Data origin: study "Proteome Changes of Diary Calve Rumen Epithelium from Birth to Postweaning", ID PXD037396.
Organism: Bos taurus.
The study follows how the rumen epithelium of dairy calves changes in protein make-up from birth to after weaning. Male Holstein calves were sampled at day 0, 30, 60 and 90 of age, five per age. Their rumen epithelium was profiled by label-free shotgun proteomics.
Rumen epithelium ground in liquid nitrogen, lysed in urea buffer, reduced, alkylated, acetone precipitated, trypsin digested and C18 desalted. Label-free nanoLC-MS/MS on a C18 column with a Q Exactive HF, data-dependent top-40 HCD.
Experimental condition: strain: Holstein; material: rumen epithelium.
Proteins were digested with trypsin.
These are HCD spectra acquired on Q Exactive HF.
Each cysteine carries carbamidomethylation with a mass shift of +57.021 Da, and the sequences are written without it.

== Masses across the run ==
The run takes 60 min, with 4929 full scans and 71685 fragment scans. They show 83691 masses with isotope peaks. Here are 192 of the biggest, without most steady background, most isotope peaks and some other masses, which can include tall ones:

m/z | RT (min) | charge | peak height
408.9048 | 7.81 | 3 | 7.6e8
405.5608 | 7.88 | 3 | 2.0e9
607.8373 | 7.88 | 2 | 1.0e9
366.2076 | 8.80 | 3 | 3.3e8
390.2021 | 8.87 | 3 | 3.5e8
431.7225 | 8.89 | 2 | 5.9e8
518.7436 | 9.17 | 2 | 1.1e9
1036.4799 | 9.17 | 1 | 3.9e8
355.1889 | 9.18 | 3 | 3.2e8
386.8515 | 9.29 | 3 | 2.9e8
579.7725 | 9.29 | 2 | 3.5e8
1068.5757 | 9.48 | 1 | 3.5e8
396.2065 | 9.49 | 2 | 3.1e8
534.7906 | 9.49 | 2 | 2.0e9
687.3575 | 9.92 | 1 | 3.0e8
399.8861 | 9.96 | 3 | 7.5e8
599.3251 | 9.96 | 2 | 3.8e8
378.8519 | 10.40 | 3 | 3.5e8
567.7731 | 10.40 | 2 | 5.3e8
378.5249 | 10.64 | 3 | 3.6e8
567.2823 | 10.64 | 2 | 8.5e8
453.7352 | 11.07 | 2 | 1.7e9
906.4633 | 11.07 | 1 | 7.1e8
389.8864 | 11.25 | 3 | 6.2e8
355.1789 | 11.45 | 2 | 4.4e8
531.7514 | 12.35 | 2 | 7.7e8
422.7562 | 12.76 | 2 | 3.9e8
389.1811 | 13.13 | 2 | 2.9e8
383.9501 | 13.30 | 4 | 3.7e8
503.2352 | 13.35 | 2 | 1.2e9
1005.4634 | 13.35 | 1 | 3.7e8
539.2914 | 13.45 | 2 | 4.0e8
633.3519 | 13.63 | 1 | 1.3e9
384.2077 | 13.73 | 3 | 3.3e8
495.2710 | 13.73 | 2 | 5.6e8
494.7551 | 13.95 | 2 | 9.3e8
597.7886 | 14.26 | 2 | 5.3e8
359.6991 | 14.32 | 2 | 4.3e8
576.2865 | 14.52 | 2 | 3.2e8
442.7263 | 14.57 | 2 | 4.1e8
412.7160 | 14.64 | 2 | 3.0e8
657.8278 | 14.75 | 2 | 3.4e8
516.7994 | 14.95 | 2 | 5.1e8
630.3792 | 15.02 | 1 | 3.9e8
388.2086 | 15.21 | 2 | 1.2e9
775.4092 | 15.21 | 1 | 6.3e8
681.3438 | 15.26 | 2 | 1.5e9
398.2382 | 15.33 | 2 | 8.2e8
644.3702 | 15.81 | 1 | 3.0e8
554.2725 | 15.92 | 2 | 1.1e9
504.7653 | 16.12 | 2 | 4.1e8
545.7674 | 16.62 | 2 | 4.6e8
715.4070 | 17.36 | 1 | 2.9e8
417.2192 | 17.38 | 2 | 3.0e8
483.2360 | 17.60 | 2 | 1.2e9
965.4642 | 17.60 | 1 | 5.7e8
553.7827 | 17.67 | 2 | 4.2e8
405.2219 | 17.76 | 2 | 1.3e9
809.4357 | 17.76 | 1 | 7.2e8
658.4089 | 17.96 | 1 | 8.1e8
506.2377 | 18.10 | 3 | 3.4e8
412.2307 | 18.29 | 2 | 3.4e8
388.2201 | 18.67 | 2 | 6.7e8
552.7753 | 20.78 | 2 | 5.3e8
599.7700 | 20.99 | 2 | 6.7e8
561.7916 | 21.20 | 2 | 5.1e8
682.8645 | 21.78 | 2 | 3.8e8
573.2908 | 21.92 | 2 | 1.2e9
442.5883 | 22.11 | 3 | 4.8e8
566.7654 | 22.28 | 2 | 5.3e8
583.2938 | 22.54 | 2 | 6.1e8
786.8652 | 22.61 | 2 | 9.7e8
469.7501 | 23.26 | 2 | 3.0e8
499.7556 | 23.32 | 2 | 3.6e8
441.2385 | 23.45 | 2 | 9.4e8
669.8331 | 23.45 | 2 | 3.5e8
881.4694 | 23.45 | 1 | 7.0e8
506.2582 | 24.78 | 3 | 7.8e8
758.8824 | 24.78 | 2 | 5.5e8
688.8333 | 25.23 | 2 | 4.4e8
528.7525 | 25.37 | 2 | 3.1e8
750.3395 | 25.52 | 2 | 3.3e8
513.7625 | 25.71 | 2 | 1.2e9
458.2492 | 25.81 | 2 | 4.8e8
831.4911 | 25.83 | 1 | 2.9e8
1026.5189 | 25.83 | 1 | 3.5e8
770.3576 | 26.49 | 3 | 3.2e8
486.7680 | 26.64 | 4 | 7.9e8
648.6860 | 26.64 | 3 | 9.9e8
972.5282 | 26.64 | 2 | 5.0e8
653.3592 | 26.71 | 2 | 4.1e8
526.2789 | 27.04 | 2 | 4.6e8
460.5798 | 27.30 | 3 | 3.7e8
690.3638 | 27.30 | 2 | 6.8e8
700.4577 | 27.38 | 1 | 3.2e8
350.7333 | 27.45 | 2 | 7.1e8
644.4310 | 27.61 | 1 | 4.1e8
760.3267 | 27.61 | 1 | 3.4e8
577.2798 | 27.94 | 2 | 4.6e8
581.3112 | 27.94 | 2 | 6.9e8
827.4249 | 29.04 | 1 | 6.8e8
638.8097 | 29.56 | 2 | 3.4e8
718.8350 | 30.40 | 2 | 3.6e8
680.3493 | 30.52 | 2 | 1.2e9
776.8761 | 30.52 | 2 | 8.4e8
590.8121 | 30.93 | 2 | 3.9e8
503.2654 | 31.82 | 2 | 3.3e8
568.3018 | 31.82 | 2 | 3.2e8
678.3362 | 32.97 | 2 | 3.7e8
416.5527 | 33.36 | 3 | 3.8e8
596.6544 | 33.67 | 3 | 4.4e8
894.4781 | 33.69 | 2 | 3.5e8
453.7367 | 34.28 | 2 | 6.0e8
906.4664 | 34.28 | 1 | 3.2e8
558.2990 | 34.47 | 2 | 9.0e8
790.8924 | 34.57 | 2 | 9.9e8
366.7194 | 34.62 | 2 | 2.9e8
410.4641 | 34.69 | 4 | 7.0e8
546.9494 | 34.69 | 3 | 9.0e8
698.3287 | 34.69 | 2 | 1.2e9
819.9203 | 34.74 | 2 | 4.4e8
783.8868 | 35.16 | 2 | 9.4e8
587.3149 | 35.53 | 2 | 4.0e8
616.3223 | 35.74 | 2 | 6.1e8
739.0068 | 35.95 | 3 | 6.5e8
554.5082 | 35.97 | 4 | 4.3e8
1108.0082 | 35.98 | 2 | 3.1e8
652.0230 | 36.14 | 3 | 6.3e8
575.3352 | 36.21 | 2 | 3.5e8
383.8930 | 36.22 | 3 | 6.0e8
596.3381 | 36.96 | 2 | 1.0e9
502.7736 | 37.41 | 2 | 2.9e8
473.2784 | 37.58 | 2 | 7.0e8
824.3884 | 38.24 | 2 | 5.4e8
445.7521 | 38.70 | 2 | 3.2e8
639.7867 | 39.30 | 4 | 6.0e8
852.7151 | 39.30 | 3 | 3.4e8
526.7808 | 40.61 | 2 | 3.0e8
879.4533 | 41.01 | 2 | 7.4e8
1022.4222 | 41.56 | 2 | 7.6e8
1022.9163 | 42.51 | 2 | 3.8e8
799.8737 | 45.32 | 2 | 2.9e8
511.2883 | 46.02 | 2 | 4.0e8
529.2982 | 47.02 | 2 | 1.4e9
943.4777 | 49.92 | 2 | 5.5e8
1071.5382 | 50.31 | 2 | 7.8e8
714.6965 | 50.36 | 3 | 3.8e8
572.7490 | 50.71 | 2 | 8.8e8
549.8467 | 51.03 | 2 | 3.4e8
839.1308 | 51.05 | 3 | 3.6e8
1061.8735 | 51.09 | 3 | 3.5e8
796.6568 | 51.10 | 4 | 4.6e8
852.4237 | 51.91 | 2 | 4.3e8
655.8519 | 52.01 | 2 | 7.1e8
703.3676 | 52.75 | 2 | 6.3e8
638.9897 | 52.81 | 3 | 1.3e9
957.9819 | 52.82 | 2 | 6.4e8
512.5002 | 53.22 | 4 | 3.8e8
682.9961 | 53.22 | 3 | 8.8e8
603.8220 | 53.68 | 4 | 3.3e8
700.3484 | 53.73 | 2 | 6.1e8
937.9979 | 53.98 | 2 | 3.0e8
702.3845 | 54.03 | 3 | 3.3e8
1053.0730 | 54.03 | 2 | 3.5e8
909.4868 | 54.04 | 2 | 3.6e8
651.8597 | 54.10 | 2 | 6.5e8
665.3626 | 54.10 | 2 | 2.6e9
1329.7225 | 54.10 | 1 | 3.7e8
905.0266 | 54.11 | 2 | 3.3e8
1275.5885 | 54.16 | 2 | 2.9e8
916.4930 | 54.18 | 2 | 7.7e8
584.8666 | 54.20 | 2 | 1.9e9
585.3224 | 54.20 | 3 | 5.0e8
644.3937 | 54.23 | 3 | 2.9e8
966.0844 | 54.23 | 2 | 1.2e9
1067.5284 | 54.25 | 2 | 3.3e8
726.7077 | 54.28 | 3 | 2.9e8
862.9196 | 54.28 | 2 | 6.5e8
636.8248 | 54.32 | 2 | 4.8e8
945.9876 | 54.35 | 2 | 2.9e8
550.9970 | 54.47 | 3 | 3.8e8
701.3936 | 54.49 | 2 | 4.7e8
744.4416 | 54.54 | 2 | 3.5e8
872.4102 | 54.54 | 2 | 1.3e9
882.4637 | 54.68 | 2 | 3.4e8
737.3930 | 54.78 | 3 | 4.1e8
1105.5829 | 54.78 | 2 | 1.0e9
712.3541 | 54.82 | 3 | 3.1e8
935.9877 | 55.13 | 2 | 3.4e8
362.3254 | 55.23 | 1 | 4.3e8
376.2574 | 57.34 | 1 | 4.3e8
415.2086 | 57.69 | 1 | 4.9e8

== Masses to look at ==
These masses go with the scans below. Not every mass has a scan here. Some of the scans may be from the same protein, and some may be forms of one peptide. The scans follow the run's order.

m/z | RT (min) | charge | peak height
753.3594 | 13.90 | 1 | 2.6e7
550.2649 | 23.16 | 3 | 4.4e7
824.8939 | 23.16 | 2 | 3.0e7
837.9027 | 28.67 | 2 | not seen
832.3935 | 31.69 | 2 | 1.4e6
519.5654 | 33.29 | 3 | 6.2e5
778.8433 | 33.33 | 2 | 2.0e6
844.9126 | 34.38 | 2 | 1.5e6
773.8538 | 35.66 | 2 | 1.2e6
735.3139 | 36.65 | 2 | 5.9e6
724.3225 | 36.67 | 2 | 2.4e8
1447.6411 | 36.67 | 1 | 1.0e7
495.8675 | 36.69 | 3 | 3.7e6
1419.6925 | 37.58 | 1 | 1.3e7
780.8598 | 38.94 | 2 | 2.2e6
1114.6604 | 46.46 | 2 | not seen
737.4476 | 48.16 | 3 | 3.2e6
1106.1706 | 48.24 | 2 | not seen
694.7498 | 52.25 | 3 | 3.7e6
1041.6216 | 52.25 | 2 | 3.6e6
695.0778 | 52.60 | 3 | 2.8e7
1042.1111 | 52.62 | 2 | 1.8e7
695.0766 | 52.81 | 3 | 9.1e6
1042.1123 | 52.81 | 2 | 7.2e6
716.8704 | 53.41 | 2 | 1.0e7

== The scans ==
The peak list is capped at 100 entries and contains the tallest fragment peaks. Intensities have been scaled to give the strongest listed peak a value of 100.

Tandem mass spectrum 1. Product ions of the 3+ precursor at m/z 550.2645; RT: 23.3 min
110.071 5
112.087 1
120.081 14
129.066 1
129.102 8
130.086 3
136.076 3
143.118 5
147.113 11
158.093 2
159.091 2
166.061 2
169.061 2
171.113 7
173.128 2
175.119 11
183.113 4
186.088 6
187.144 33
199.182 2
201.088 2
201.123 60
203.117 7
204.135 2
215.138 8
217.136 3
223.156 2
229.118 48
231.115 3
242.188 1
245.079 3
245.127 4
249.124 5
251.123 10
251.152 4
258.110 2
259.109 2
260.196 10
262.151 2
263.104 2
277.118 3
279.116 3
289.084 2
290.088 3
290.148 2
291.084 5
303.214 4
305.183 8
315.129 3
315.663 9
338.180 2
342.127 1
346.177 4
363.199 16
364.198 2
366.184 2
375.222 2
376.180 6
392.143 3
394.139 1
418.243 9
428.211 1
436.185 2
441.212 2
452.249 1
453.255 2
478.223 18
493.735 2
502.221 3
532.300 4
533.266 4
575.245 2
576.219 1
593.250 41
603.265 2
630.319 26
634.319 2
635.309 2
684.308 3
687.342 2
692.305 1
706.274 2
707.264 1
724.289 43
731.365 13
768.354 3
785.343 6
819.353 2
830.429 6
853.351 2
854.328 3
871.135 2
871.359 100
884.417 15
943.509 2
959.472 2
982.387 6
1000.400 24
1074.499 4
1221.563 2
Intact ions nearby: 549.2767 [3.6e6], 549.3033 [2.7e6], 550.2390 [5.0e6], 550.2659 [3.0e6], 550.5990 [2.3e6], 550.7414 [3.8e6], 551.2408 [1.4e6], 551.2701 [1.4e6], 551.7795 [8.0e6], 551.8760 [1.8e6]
Ranked matches:
* LGQEFDEVTPDDRK (prob. 99%)
What each peak is:
112.087 imm. R-NH3
120.081 imm. F
129.102 y1-H2O
130.086 y1-NH3
143.118 a2
147.113 y1
171.113 b2
303.214 y2
315.663 y5++
366.184 y6++
418.243 y3
428.211 b4
533.266 y4
630.319 y5
731.365 y6
768.354 y13++
819.353 b7
830.429 y7
959.472 y8
1074.499 y9
1221.563 y10
Looks chimeric with: VEFMDDTSR, charge 2, m/z 550.24; its peaks: y1 175.119, b2 229.118, y2 262.151, y3 363.199, y4 478.223, y5 593.250, y6 724.289, y7 871.359, y8 1000.400

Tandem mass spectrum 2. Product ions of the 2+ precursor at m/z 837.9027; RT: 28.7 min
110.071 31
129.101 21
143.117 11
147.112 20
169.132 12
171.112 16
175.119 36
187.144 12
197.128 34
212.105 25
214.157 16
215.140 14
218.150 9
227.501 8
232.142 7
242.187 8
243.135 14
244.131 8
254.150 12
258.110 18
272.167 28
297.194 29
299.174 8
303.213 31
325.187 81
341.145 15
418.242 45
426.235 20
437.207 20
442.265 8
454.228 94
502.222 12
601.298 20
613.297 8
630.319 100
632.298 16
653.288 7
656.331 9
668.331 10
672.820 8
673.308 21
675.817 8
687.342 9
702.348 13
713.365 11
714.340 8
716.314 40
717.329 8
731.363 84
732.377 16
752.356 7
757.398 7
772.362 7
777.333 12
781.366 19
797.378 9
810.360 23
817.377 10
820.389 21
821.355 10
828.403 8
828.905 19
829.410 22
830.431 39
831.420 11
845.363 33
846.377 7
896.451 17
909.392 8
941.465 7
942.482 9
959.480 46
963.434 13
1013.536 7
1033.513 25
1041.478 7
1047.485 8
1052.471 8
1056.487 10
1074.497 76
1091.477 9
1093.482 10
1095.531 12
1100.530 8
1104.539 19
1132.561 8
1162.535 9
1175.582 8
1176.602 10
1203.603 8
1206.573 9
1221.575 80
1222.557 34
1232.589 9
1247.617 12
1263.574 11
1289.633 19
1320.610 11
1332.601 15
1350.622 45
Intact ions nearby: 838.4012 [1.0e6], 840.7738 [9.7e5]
Against scan 1, this peptide measures about 26.02 Da heavier. Recurring here: that scan's y2, y3, y5, y6, y7, y8, y9 and y10. Moved by the same mass: that scan's b2 to 197.128, b4 to 454.228, b7 to 845.363.
Ranked matches:
* [Delta:H(2)C(2)]-LGQEFDEVTPDDRK (prob. 85%)
* other (prob. 15%)
What each peak is:
129.101 y1-H2O
147.112 y1
169.132 a2
197.128 b2
258.110 int. QE
297.194 a3
303.213 y2
325.187 b3
418.242 y3
426.235 a4
437.207 b4-NH3
454.228 b4
601.298 b5
613.297 y5-NH3
630.319 y5
675.817 y11++
713.365 y6-H2O
714.340 y6-NH3
716.314 b6
731.363 y6
828.905 prec-H2O++
829.410 prec-H2O++ iso1
830.431 y7
845.363 b7
941.465 y8-H2O
959.480 y8
1056.487 y9-H2O
1074.497 y9
1221.575 y10
1332.601 y11-H2O
1350.622 y11

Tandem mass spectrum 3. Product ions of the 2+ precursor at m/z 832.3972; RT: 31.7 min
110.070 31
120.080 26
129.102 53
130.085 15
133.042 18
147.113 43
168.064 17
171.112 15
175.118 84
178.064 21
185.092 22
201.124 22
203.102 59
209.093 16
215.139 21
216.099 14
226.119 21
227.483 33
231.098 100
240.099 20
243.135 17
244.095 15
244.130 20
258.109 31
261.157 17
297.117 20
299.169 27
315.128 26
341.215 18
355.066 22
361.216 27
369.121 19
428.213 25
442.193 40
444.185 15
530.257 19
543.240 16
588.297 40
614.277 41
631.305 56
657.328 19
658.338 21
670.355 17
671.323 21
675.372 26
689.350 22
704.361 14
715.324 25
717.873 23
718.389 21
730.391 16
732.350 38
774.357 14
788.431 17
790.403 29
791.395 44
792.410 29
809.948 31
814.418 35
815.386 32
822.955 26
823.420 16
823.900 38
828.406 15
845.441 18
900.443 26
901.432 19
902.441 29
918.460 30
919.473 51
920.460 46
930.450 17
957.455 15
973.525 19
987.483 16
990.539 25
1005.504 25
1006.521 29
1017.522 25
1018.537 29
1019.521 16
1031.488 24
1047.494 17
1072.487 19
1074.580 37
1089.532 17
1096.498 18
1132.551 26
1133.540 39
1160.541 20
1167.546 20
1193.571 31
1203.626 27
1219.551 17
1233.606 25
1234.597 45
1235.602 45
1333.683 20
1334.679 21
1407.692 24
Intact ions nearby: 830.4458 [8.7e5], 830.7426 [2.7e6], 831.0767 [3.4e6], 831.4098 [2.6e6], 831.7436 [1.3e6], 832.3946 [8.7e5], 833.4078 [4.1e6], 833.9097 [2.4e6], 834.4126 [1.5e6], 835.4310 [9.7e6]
Ranked matches:
* LGQEFDEITPDDR[Deamidated]K (prob. 40%)
* other (prob. 60%)
What each peak is:
120.080 imm. F
129.102 y1-H2O
130.085 y1-NH3
147.113 y1
171.112 b2
299.169 b3
428.213 b4
614.277 y5-NH3
631.305 y5
715.324 y6-NH3
732.350 y6
828.406 y7-NH3
845.441 y7
957.455 y8-NH3
1072.487 y9-NH3
1219.551 y10-NH3

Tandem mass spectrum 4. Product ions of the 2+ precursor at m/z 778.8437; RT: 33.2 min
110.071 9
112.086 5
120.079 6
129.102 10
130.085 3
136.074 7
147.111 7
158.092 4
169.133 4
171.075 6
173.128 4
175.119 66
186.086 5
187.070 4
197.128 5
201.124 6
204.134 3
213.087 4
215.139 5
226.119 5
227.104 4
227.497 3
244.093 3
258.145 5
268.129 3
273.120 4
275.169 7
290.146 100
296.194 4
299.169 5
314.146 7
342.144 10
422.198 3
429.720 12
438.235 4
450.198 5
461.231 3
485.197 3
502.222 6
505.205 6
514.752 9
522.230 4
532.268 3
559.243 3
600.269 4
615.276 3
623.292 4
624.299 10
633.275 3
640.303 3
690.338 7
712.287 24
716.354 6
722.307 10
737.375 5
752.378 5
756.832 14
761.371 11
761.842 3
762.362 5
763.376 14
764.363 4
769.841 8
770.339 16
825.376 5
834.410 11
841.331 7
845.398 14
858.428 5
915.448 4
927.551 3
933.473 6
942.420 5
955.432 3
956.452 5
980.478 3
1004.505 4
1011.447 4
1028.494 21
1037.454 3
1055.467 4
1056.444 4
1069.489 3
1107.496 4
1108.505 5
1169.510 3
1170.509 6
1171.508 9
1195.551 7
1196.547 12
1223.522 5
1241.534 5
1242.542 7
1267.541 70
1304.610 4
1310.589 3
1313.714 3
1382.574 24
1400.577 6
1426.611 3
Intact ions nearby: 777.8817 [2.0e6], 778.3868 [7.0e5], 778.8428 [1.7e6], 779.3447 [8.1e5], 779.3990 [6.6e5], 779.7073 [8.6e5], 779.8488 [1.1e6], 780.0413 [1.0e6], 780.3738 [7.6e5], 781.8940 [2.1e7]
Ranked matches:
* LGQEFDEITPDDR, carrying a sodium ion in place of a proton (+21.982 Da) at an undetermined site (prob. 90%)
What each peak is:
112.086 imm. R-NH3
120.079 imm. F
158.092 y1-NH3
175.119 y1
186.086 int. GQ
197.128 int. IT-H2O
213.087 int. PD
215.139 int. IT
273.120 y2-NH3
290.146 y2
299.169 b3
422.198 a4
450.198 b4
485.197 y4-NH3
502.222 y4
712.287 b6
716.354 y6
722.307 y12++
769.841 prec-H2O++
770.339 prec-NH3++
841.331 b7
845.398 y7
942.420 y8-H2O
1037.454 b9-H2O
1055.467 b9
1107.496 y9
1108.505 y9 iso1
1267.541 b11
1382.574 b12

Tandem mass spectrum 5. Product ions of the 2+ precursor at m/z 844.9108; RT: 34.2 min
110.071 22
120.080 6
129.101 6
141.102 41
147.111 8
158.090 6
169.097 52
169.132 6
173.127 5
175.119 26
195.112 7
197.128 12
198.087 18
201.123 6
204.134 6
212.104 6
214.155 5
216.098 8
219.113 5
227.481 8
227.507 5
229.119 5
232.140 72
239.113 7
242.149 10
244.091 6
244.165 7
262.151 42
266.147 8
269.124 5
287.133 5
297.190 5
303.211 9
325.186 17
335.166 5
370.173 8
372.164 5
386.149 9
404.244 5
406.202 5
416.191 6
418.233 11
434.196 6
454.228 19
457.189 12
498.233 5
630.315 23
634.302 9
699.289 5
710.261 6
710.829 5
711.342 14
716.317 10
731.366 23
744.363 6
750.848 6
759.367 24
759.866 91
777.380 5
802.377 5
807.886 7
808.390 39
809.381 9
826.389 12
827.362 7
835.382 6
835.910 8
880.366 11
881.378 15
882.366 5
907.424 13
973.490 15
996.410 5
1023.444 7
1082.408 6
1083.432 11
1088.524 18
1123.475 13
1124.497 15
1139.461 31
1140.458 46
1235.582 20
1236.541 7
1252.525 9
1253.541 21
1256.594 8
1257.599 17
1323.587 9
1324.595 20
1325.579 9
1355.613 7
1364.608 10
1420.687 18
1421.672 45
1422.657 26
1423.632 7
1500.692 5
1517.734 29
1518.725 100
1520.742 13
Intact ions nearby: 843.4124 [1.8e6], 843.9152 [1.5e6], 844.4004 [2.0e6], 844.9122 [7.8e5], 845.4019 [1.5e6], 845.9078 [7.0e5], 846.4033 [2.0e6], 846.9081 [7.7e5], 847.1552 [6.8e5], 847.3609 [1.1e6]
Ranked matches:
* [Delta:H(2)C(2)]-LGQEFDEITPDDRK (prob. 75%)
* other (prob. 25%)
What each peak is:
120.080 imm. F
129.101 y1-H2O
147.111 y1
169.132 a2
197.128 b2
297.190 a3
303.211 y2
325.186 b3
418.233 y3
454.228 b4
630.315 y5
699.289 b6-NH3
716.317 b6
731.366 y6
827.362 b7-H2O
835.910 prec-H2O++
973.490 y8
1088.524 y9
1235.582 y10
1253.541 b11-H2O
1364.608 y11

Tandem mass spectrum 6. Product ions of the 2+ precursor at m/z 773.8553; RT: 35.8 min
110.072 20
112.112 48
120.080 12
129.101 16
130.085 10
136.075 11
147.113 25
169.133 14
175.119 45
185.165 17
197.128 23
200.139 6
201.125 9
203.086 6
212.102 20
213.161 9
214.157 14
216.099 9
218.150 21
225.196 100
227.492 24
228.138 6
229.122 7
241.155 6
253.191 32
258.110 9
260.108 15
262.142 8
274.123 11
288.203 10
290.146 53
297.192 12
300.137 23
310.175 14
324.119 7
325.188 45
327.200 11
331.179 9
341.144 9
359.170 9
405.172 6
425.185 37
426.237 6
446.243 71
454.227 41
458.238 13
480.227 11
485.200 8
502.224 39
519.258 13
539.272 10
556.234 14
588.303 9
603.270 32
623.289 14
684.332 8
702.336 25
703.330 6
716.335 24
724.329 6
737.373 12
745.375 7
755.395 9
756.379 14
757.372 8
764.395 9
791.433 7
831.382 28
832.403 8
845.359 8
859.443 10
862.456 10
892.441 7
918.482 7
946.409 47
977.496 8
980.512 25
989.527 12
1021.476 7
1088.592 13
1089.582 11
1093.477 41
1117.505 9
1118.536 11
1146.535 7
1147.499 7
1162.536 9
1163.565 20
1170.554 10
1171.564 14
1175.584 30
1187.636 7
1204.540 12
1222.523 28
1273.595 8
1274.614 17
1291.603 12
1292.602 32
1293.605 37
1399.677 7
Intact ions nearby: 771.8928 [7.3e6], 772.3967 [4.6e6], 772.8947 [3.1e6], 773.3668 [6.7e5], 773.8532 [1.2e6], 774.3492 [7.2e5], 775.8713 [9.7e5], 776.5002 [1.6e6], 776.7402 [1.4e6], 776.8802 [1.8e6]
Compared with scan 2, the neutral mass is about 128.09 Da lighter. The peaks in common include scan 2's b2, b3, b4 and b7. Moved by the same mass: scan 2's y2 to 175.119 (y1 here), y3 to 290.146 (y2 here), y5 to 502.224 (y4 here), y6 to 603.270 (y5 here), y7 to 702.336 (y6 here).
Ranked matches:
* [Delta:H(2)C(2)]-LGQEFDEVTPDDR (prob. 90%)
What each peak is:
112.112 a1
120.080 imm. F
169.133 a2
175.119 y1
197.128 b2
290.146 y2
297.192 a3
325.188 b3
405.172 y3
426.237 a4
454.227 b4
485.200 y4-NH3
502.224 y4
603.270 y5
684.332 y6-H2O
702.336 y6
831.382 y7
845.359 b7
946.409 y8
1093.477 y9
1222.523 y10

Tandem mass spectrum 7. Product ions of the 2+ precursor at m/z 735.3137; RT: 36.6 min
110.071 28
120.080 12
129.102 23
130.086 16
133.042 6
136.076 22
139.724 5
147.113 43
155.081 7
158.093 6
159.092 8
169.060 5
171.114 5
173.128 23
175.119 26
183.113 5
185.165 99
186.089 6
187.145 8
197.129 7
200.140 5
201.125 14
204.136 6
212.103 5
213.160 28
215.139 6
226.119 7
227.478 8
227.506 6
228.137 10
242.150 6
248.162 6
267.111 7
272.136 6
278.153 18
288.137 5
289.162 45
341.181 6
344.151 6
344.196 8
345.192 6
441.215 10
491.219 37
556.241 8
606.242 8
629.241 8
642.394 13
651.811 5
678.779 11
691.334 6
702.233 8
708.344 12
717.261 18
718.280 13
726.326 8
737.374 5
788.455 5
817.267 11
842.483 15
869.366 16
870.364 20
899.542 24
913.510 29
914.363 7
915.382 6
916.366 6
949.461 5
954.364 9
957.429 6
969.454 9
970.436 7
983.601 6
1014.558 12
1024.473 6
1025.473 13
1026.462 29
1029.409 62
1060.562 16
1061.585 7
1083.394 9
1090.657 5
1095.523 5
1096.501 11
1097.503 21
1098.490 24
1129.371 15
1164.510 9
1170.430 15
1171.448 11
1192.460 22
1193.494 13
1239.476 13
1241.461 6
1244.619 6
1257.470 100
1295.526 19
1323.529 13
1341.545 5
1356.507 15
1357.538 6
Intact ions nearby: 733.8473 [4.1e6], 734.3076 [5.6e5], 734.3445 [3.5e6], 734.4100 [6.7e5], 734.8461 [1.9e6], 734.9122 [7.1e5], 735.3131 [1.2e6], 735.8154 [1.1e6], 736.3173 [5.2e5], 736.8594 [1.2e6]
Ranked matches:
* LVSSENFDDYMK with a sodium ion in place of a proton (+21.982 Da); the site is not settled (prob. 90%)
What each peak is:
120.080 imm. F
129.102 y1-H2O
130.086 y1-NH3
136.076 imm. Y
147.113 y1
185.165 a2
213.160 b2
278.153 y2
441.215 y3
556.241 y4
629.241 y10++
678.779 y11++
954.364 y7
1029.409 b9
1083.394 y8
1170.430 y9
1192.460 b10
1239.476 y10-H2O
1257.470 y10
1295.526 a11
1323.529 b11

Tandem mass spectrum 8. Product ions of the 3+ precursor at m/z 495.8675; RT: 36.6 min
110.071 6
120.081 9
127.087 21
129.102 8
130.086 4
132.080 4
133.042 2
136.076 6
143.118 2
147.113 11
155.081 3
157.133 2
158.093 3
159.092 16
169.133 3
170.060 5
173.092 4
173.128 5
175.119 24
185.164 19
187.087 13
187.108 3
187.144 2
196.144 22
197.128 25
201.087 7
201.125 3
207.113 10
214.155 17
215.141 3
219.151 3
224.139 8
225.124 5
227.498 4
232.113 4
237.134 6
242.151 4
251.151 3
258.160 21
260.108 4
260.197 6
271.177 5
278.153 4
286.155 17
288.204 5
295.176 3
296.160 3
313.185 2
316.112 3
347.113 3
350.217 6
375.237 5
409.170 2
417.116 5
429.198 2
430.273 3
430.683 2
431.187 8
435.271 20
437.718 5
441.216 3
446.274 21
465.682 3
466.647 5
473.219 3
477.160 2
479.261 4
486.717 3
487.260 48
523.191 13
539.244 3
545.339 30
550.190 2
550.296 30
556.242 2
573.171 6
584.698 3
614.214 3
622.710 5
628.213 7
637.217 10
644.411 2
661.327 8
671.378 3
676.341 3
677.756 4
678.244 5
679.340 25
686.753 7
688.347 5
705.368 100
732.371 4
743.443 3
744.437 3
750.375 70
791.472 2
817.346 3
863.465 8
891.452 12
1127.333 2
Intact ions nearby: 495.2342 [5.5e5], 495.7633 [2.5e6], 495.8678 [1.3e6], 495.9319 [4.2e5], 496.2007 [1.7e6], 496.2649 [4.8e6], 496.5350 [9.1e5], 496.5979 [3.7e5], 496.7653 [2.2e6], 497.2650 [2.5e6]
Ranked matches:
* LVSSENFDDYMK, carrying a calcium ion in place of two protons (+37.947 Da) at an undetermined site (prob. 40%)
* other (prob. 60%)
What each peak is:
120.081 imm. F
129.102 y1-H2O
130.086 y1-NH3
136.076 imm. Y
147.113 y1
185.164 a2
278.153 y2
441.216 y3
550.190 y8++
556.242 y4
584.698 y9-H2O++
628.213 y10-H2O++
637.217 y10++
678.244 y11-NH3++
686.753 y11++

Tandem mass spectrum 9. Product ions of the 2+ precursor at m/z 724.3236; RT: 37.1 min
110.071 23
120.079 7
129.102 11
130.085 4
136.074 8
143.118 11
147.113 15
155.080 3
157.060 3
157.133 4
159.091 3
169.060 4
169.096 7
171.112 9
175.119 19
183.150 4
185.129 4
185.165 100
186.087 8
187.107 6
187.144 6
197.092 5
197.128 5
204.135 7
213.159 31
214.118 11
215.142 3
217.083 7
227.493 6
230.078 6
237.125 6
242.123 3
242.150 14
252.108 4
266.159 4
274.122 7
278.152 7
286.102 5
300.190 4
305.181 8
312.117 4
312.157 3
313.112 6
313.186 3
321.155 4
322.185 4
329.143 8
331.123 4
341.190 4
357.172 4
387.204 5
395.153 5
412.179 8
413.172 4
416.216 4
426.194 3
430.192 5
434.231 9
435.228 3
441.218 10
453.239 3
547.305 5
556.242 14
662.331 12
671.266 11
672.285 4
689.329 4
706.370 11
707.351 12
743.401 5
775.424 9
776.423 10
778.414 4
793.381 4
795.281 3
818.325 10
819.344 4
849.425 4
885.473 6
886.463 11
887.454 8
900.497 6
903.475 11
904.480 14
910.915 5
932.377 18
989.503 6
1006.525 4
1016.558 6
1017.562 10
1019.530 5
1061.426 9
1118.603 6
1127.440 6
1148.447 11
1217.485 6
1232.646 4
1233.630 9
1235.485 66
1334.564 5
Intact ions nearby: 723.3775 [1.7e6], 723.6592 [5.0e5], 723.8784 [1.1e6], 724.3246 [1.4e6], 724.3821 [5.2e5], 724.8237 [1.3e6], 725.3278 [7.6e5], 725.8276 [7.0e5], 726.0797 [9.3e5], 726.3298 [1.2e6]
Against scan 7, the neutral mass is about 21.98 Da lighter. Recurring here: that scan's b2, y1, y2, y3 and y4. Shifted by that mass: that scan's y7 to 932.377, y8 to 1061.426, y9 to 1148.447, y10 to 1235.485.
Ranked matches:
* LVSSENFDDYMK (prob. 99%)
What each peak is:
120.079 imm. F
129.102 y1-H2O
130.085 y1-NH3
136.074 imm. Y
147.113 y1
185.165 a2
213.159 b2
278.152 y2
300.190 b3
313.112 int. SEN-H2O
331.123 int. SEN
441.218 y3
556.242 y4
671.266 y5
818.325 y6
932.377 y7
1061.426 y8
1148.447 y9
1217.485 y10-H2O
1235.485 y10
1334.564 y11
Looks chimeric with: VNDTIQIDLETGK, charge 2, m/z 723.38; its peaks: y2 204.135, b2 214.118, y3 305.181, b3 329.143, b4 430.192, y5 547.305, y6 662.331, y8 903.475, y9 1016.558

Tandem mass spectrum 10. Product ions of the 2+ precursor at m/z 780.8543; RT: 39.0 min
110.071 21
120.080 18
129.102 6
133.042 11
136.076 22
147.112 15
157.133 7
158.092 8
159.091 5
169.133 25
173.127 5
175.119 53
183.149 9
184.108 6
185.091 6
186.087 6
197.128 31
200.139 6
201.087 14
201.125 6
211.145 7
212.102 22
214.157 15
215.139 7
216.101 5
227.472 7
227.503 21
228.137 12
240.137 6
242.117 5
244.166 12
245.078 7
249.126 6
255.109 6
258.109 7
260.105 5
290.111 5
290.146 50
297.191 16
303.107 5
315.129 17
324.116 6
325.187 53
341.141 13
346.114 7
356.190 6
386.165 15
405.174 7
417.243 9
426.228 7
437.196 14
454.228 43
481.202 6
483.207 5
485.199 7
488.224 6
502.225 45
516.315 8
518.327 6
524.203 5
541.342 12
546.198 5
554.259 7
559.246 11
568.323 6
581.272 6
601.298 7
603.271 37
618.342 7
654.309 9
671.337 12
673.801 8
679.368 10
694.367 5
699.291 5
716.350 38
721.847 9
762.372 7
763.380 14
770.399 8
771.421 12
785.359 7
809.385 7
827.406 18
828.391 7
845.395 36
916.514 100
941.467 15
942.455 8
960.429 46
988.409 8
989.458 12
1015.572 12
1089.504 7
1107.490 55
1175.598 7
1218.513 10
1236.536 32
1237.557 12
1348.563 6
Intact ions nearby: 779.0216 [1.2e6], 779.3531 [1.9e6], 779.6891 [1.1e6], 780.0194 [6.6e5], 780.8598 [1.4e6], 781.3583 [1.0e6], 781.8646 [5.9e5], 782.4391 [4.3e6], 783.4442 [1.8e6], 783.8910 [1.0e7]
Compared with scan 4, the neutral mass is about 4.02 Da heavier. Recurring here: that scan's y1, y2, y4, y6, y7 and y9. Moved by the same mass: that scan's b4 to 454.228.
Ranked matches:
* [Delta:H(2)C(2)]-LGQEFDEITPDDR (prob. 90%)
What each peak is:
120.080 imm. F
158.092 y1-NH3
169.133 a2
175.119 y1
186.087 int. GQ
197.128 b2
215.139 int. IT
245.078 int. DE
258.109 int. QE
290.146 y2
297.191 a3
315.129 int. GQE
325.187 b3
405.174 y3
437.196 b4-NH3
454.228 b4
485.199 y4-NH3
502.225 y4
554.259 y9++
601.298 b5
603.271 y5
673.801 y11-H2O++
699.291 b6-NH3
716.350 y6
845.395 y7
960.429 y8
1107.490 y9
1218.513 y10-H2O
1236.536 y10

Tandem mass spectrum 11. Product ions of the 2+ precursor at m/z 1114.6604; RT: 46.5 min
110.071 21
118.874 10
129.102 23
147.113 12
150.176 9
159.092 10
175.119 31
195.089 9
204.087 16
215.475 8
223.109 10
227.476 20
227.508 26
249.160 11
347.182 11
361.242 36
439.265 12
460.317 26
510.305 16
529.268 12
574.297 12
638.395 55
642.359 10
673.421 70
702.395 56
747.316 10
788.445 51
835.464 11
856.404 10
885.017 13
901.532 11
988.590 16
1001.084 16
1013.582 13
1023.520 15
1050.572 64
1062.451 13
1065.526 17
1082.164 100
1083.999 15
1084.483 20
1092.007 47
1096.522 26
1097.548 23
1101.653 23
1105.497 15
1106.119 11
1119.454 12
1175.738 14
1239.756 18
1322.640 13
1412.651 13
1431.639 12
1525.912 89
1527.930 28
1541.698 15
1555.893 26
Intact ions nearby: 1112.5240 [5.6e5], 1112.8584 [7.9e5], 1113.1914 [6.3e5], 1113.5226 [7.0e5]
Ranked matches:
* KVAGM[Oxidation]AKPTLIISLN[Deamidated]GGVVTIK via the M+1 peak (prob. 85%)
* other (prob. 15%)
What each peak is:
129.102 y1-H2O
147.113 y1
361.242 y3
439.265 b5-CH4SO
460.317 y4
510.305 b6-CH4SO
574.297 b6
638.395 b7-CH4SO
673.421 y7
702.395 b7
788.445 y8
901.532 y9
1013.582 b10
1101.653 y11
1239.756 b12
1525.912 y15

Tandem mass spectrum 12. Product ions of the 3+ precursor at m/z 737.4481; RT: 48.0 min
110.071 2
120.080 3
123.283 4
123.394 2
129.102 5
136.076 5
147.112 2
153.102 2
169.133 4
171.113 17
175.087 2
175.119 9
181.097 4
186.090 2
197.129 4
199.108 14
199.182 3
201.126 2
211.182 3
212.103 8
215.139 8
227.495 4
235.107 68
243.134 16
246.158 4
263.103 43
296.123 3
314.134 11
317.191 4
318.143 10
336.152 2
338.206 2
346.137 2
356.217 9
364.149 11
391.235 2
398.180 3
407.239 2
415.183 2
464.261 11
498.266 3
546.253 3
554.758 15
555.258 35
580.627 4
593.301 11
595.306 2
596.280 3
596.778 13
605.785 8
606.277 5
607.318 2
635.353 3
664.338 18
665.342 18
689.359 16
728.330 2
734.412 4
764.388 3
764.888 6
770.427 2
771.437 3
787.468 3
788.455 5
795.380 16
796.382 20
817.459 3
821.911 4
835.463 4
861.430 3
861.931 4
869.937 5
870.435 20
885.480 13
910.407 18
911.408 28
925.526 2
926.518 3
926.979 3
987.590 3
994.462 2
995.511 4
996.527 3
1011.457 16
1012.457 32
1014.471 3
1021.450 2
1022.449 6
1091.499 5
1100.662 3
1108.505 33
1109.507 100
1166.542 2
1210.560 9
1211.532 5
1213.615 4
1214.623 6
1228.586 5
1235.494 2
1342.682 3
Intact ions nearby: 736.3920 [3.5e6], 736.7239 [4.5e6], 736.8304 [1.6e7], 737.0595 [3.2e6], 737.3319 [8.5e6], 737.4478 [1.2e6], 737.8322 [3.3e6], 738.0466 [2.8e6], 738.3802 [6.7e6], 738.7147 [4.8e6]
Ranked matches: no confident match
Part of the spectrum fits: GLHVVEVTYDDVPVPNSPFK, charge 3, m/z 738.05; its peaks: y1 147.112, b2 171.113, y3 391.235, b4 407.239, b6 635.353, y6 689.359, b8 835.463, y8 885.480, b11 1228.586

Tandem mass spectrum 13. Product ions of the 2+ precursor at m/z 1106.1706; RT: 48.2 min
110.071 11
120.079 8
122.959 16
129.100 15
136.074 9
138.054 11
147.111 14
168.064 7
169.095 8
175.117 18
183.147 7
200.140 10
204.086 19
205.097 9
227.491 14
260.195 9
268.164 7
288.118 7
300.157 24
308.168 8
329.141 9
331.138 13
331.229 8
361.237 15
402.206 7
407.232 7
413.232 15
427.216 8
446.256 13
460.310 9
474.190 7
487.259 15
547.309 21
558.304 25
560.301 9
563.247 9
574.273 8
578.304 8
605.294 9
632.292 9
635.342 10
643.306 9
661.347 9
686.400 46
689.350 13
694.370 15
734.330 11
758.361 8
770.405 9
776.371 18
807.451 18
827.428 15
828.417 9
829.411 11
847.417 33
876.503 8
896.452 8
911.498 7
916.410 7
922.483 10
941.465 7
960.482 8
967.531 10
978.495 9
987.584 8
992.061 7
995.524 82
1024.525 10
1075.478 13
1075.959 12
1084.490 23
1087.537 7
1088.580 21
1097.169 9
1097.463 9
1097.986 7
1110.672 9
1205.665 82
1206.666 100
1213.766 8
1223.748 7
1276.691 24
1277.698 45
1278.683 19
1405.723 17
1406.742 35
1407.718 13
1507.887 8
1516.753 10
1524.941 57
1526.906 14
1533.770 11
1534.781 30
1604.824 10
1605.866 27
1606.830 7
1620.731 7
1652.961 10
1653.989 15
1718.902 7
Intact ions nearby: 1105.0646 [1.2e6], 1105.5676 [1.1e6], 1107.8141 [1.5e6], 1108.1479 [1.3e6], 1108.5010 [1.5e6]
Ranked matches:
* KVAGMAKPTLIISLNGGVVTIK via the M+1 peak (prob. 90%)
What each peak is:
129.100 y1-H2O
147.111 y1
260.195 y2
361.237 y3
460.310 y4
558.304 b6
686.400 b7
987.584 y10
1097.169 prec-NH3++
1110.672 b11
1213.766 y12
1223.748 b12
1507.887 y15-NH3
1524.941 y15

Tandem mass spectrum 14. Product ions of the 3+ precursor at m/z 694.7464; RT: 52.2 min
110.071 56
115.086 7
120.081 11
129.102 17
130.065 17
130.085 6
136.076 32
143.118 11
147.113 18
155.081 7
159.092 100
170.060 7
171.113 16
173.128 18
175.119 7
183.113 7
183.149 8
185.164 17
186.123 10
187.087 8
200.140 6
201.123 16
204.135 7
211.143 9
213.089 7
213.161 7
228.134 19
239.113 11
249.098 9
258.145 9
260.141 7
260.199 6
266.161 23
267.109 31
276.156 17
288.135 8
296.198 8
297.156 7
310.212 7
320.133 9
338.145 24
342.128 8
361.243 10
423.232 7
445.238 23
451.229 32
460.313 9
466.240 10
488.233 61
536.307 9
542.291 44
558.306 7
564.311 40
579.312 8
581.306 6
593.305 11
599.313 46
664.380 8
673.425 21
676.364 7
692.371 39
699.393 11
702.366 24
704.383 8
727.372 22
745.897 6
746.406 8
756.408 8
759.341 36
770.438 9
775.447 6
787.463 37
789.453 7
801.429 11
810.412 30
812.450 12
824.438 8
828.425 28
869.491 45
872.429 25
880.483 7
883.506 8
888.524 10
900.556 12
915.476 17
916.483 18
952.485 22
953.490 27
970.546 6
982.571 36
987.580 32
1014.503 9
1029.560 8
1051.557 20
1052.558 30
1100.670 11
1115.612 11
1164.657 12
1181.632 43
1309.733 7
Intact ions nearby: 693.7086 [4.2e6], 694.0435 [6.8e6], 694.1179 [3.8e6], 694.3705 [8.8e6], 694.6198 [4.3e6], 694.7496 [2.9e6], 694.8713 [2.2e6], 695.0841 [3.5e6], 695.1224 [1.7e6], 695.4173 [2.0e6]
Ranked matches:
* VAGMAKPTLIISLNGGVVTIK (prob. 99%)
What each peak is:
129.102 y1-H2O
130.085 y1-NH3
143.118 a2
147.113 y1
171.113 b2
200.140 a3
228.134 b3
260.199 y2
361.243 y3
460.313 y4
558.306 b6
673.425 y7
756.408 b8
770.438 y8-NH3
787.463 y8
869.491 b9
900.556 y9
982.571 b10
987.580 y10
1100.670 y11

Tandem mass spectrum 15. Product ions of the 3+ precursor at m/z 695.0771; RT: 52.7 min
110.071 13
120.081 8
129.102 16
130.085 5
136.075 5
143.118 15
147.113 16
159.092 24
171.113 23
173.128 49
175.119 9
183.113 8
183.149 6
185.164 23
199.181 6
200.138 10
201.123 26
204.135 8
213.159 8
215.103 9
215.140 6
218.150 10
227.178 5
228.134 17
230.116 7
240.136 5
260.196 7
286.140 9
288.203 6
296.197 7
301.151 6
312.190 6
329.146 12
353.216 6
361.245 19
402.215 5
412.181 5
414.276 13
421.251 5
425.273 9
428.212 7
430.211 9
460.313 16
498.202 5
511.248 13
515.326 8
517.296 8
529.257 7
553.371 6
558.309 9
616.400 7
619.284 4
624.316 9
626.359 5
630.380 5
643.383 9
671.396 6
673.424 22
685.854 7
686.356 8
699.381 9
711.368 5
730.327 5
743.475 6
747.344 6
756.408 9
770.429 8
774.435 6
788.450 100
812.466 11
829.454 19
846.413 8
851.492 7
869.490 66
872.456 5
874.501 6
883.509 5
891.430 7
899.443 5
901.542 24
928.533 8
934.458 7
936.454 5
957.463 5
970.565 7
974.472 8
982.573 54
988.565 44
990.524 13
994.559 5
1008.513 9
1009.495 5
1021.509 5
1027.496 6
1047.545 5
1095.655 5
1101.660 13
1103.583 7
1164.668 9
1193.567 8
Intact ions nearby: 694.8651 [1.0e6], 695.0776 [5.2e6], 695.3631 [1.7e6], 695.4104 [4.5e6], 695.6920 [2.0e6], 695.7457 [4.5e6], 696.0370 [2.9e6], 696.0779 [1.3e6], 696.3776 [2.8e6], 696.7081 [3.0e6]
Compared with scan 14, the neutral mass is about 0.99 Da heavier. Recurring here: scan 14's b8, b9, b10, y1, y2, y3, y4 and y7. Shifted by that mass: that scan's y8 to 788.450, y9 to 901.542, y10 to 988.565, y11 to 1101.660.
Ranked matches:
* VAGMAKPTLIISLN[Deamidated]GGVVTIK (prob. 99%)
What each peak is:
129.102 y1-H2O
130.085 y1-NH3
143.118 a2
147.113 y1
171.113 b2
173.128 int. IS-CO
183.113 int. IS-H2O
200.138 a3
201.123 int. IS
215.140 int. TL
228.134 b3
260.196 y2
286.140 int. LN[Deamidated]G
312.190 int. PTL
329.146 int. N[Deamidated]GGV
361.245 y3
402.215 a5
425.273 int. PTLI
430.211 b5
460.313 y4
558.309 b6
616.400 y6
673.424 y7
756.408 b8
788.450 y8
812.466 b17++
869.490 b9
901.542 y9
970.565 y10-H2O
982.573 b10
988.565 y10
1095.655 b11
1101.660 y11
1164.668 b12-H2O

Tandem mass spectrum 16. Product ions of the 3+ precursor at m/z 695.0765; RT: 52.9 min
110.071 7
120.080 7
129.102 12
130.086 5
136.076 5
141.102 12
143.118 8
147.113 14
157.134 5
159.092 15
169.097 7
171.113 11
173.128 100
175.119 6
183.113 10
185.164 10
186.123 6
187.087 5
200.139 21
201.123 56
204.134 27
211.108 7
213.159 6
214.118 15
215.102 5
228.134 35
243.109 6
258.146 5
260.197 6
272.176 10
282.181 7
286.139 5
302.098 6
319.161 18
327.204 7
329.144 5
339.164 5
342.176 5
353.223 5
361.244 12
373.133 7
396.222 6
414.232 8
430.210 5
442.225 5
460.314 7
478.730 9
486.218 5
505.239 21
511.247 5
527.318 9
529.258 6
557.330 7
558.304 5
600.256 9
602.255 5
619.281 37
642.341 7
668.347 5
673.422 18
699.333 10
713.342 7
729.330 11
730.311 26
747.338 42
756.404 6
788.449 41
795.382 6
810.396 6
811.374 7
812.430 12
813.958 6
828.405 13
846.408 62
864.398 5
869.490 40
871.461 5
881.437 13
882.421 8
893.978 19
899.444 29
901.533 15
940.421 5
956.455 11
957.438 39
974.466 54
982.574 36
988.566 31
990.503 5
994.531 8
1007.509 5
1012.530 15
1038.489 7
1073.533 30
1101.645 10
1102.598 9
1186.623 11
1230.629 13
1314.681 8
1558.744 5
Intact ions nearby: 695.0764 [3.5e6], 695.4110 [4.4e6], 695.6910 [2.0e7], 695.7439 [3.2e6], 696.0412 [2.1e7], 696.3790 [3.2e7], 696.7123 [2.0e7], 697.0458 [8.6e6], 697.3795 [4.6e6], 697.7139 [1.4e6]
The same precursor as scan 15 and at about the same time. Recurring here: that scan's y2, y3, y4, y7, y8, y9, y10 and y11.
Ranked matches:
* VAGMAKPTLIISLN[Deamidated]GGVVTIK (prob. 99%)
What each peak is:
129.102 y1-H2O
130.086 y1-NH3
143.118 a2
147.113 y1
171.113 b2
200.139 a3
214.118 int. GGV
228.134 b3
260.197 y2
286.139 int. LN[Deamidated]G
327.204 int. KPT
329.144 int. N[Deamidated]GGV
361.244 y3
430.210 b5
460.314 y4
558.304 b6
673.422 y7
756.404 b8
788.449 y8
869.490 b9
901.533 y9
982.574 b10
988.566 y10
1101.645 y11

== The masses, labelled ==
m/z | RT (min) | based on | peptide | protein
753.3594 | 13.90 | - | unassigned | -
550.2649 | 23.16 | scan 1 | LGQEFDEVTPDDRK | a variant or close relative of FABP4
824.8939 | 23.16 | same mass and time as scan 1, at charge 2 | LGQEFDEVTPDDRK | a variant or close relative of FABP4
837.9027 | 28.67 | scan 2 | [Delta:H(2)C(2)]-LGQEFDEVTPDDRK | a variant or close relative of FABP4
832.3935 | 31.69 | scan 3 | LGQEFDEITPDDR[Deamidated]K (only a guess) | FABP4, if the peptide is right
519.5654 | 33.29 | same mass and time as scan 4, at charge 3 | LGQEFDEITPDDR + a sodium ion in place of a proton (+21.982 Da) (site open) | FABP4
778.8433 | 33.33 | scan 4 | LGQEFDEITPDDR + a sodium ion in place of a proton (+21.982 Da) (site open) | FABP4
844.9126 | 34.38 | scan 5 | [Delta:H(2)C(2)]-LGQEFDEITPDDRK (uncertain) | FABP4, if the peptide is right
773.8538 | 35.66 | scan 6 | [Delta:H(2)C(2)]-LGQEFDEVTPDDR | a variant or close relative of FABP4
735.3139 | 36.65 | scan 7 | LVSSENFDDYMK, carrying a sodium ion in place of a proton (+21.982 Da) at an undetermined site | FABP4
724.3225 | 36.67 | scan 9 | LVSSENFDDYMK | FABP4
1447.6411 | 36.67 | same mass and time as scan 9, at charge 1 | LVSSENFDDYMK | FABP4
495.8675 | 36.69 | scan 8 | LVSSENFDDYMK with a calcium ion in place of two protons (+37.947 Da); the site is not settled (only a guess) | FABP4, if the peptide is right
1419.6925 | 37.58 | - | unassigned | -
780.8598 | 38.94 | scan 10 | [Delta:H(2)C(2)]-LGQEFDEITPDDR | FABP4
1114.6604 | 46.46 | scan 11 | KVAGM[Oxidation]AKPTLIISLN[Deamidated]GGVVTIK via the M+1 peak | FABP4
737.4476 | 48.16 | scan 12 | unassigned | -
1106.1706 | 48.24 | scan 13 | KVAGMAKPTLIISLNGGVVTIK via the M+1 peak | FABP4
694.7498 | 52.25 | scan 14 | VAGMAKPTLIISLNGGVVTIK | FABP4
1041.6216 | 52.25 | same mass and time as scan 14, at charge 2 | VAGMAKPTLIISLNGGVVTIK | FABP4
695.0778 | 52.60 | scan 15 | VAGMAKPTLIISLN[Deamidated]GGVVTIK | FABP4
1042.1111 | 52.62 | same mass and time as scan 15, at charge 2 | VAGMAKPTLIISLN[Deamidated]GGVVTIK | FABP4
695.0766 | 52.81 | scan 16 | VAGMAKPTLIISLN[Deamidated]GGVVTIK | FABP4
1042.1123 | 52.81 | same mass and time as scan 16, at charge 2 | VAGMAKPTLIISLN[Deamidated]GGVVTIK | FABP4
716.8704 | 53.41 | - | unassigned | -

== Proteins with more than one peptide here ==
- Scans 1, 2, 4, 6, 7, 9, 10, 11, 13, 14, 15 and 16: 6 peptides of Fatty acid-binding protein, adipocyte (FABP4, P48035) or of its close relatives. Scans 3, 5 and 8 may belong here too.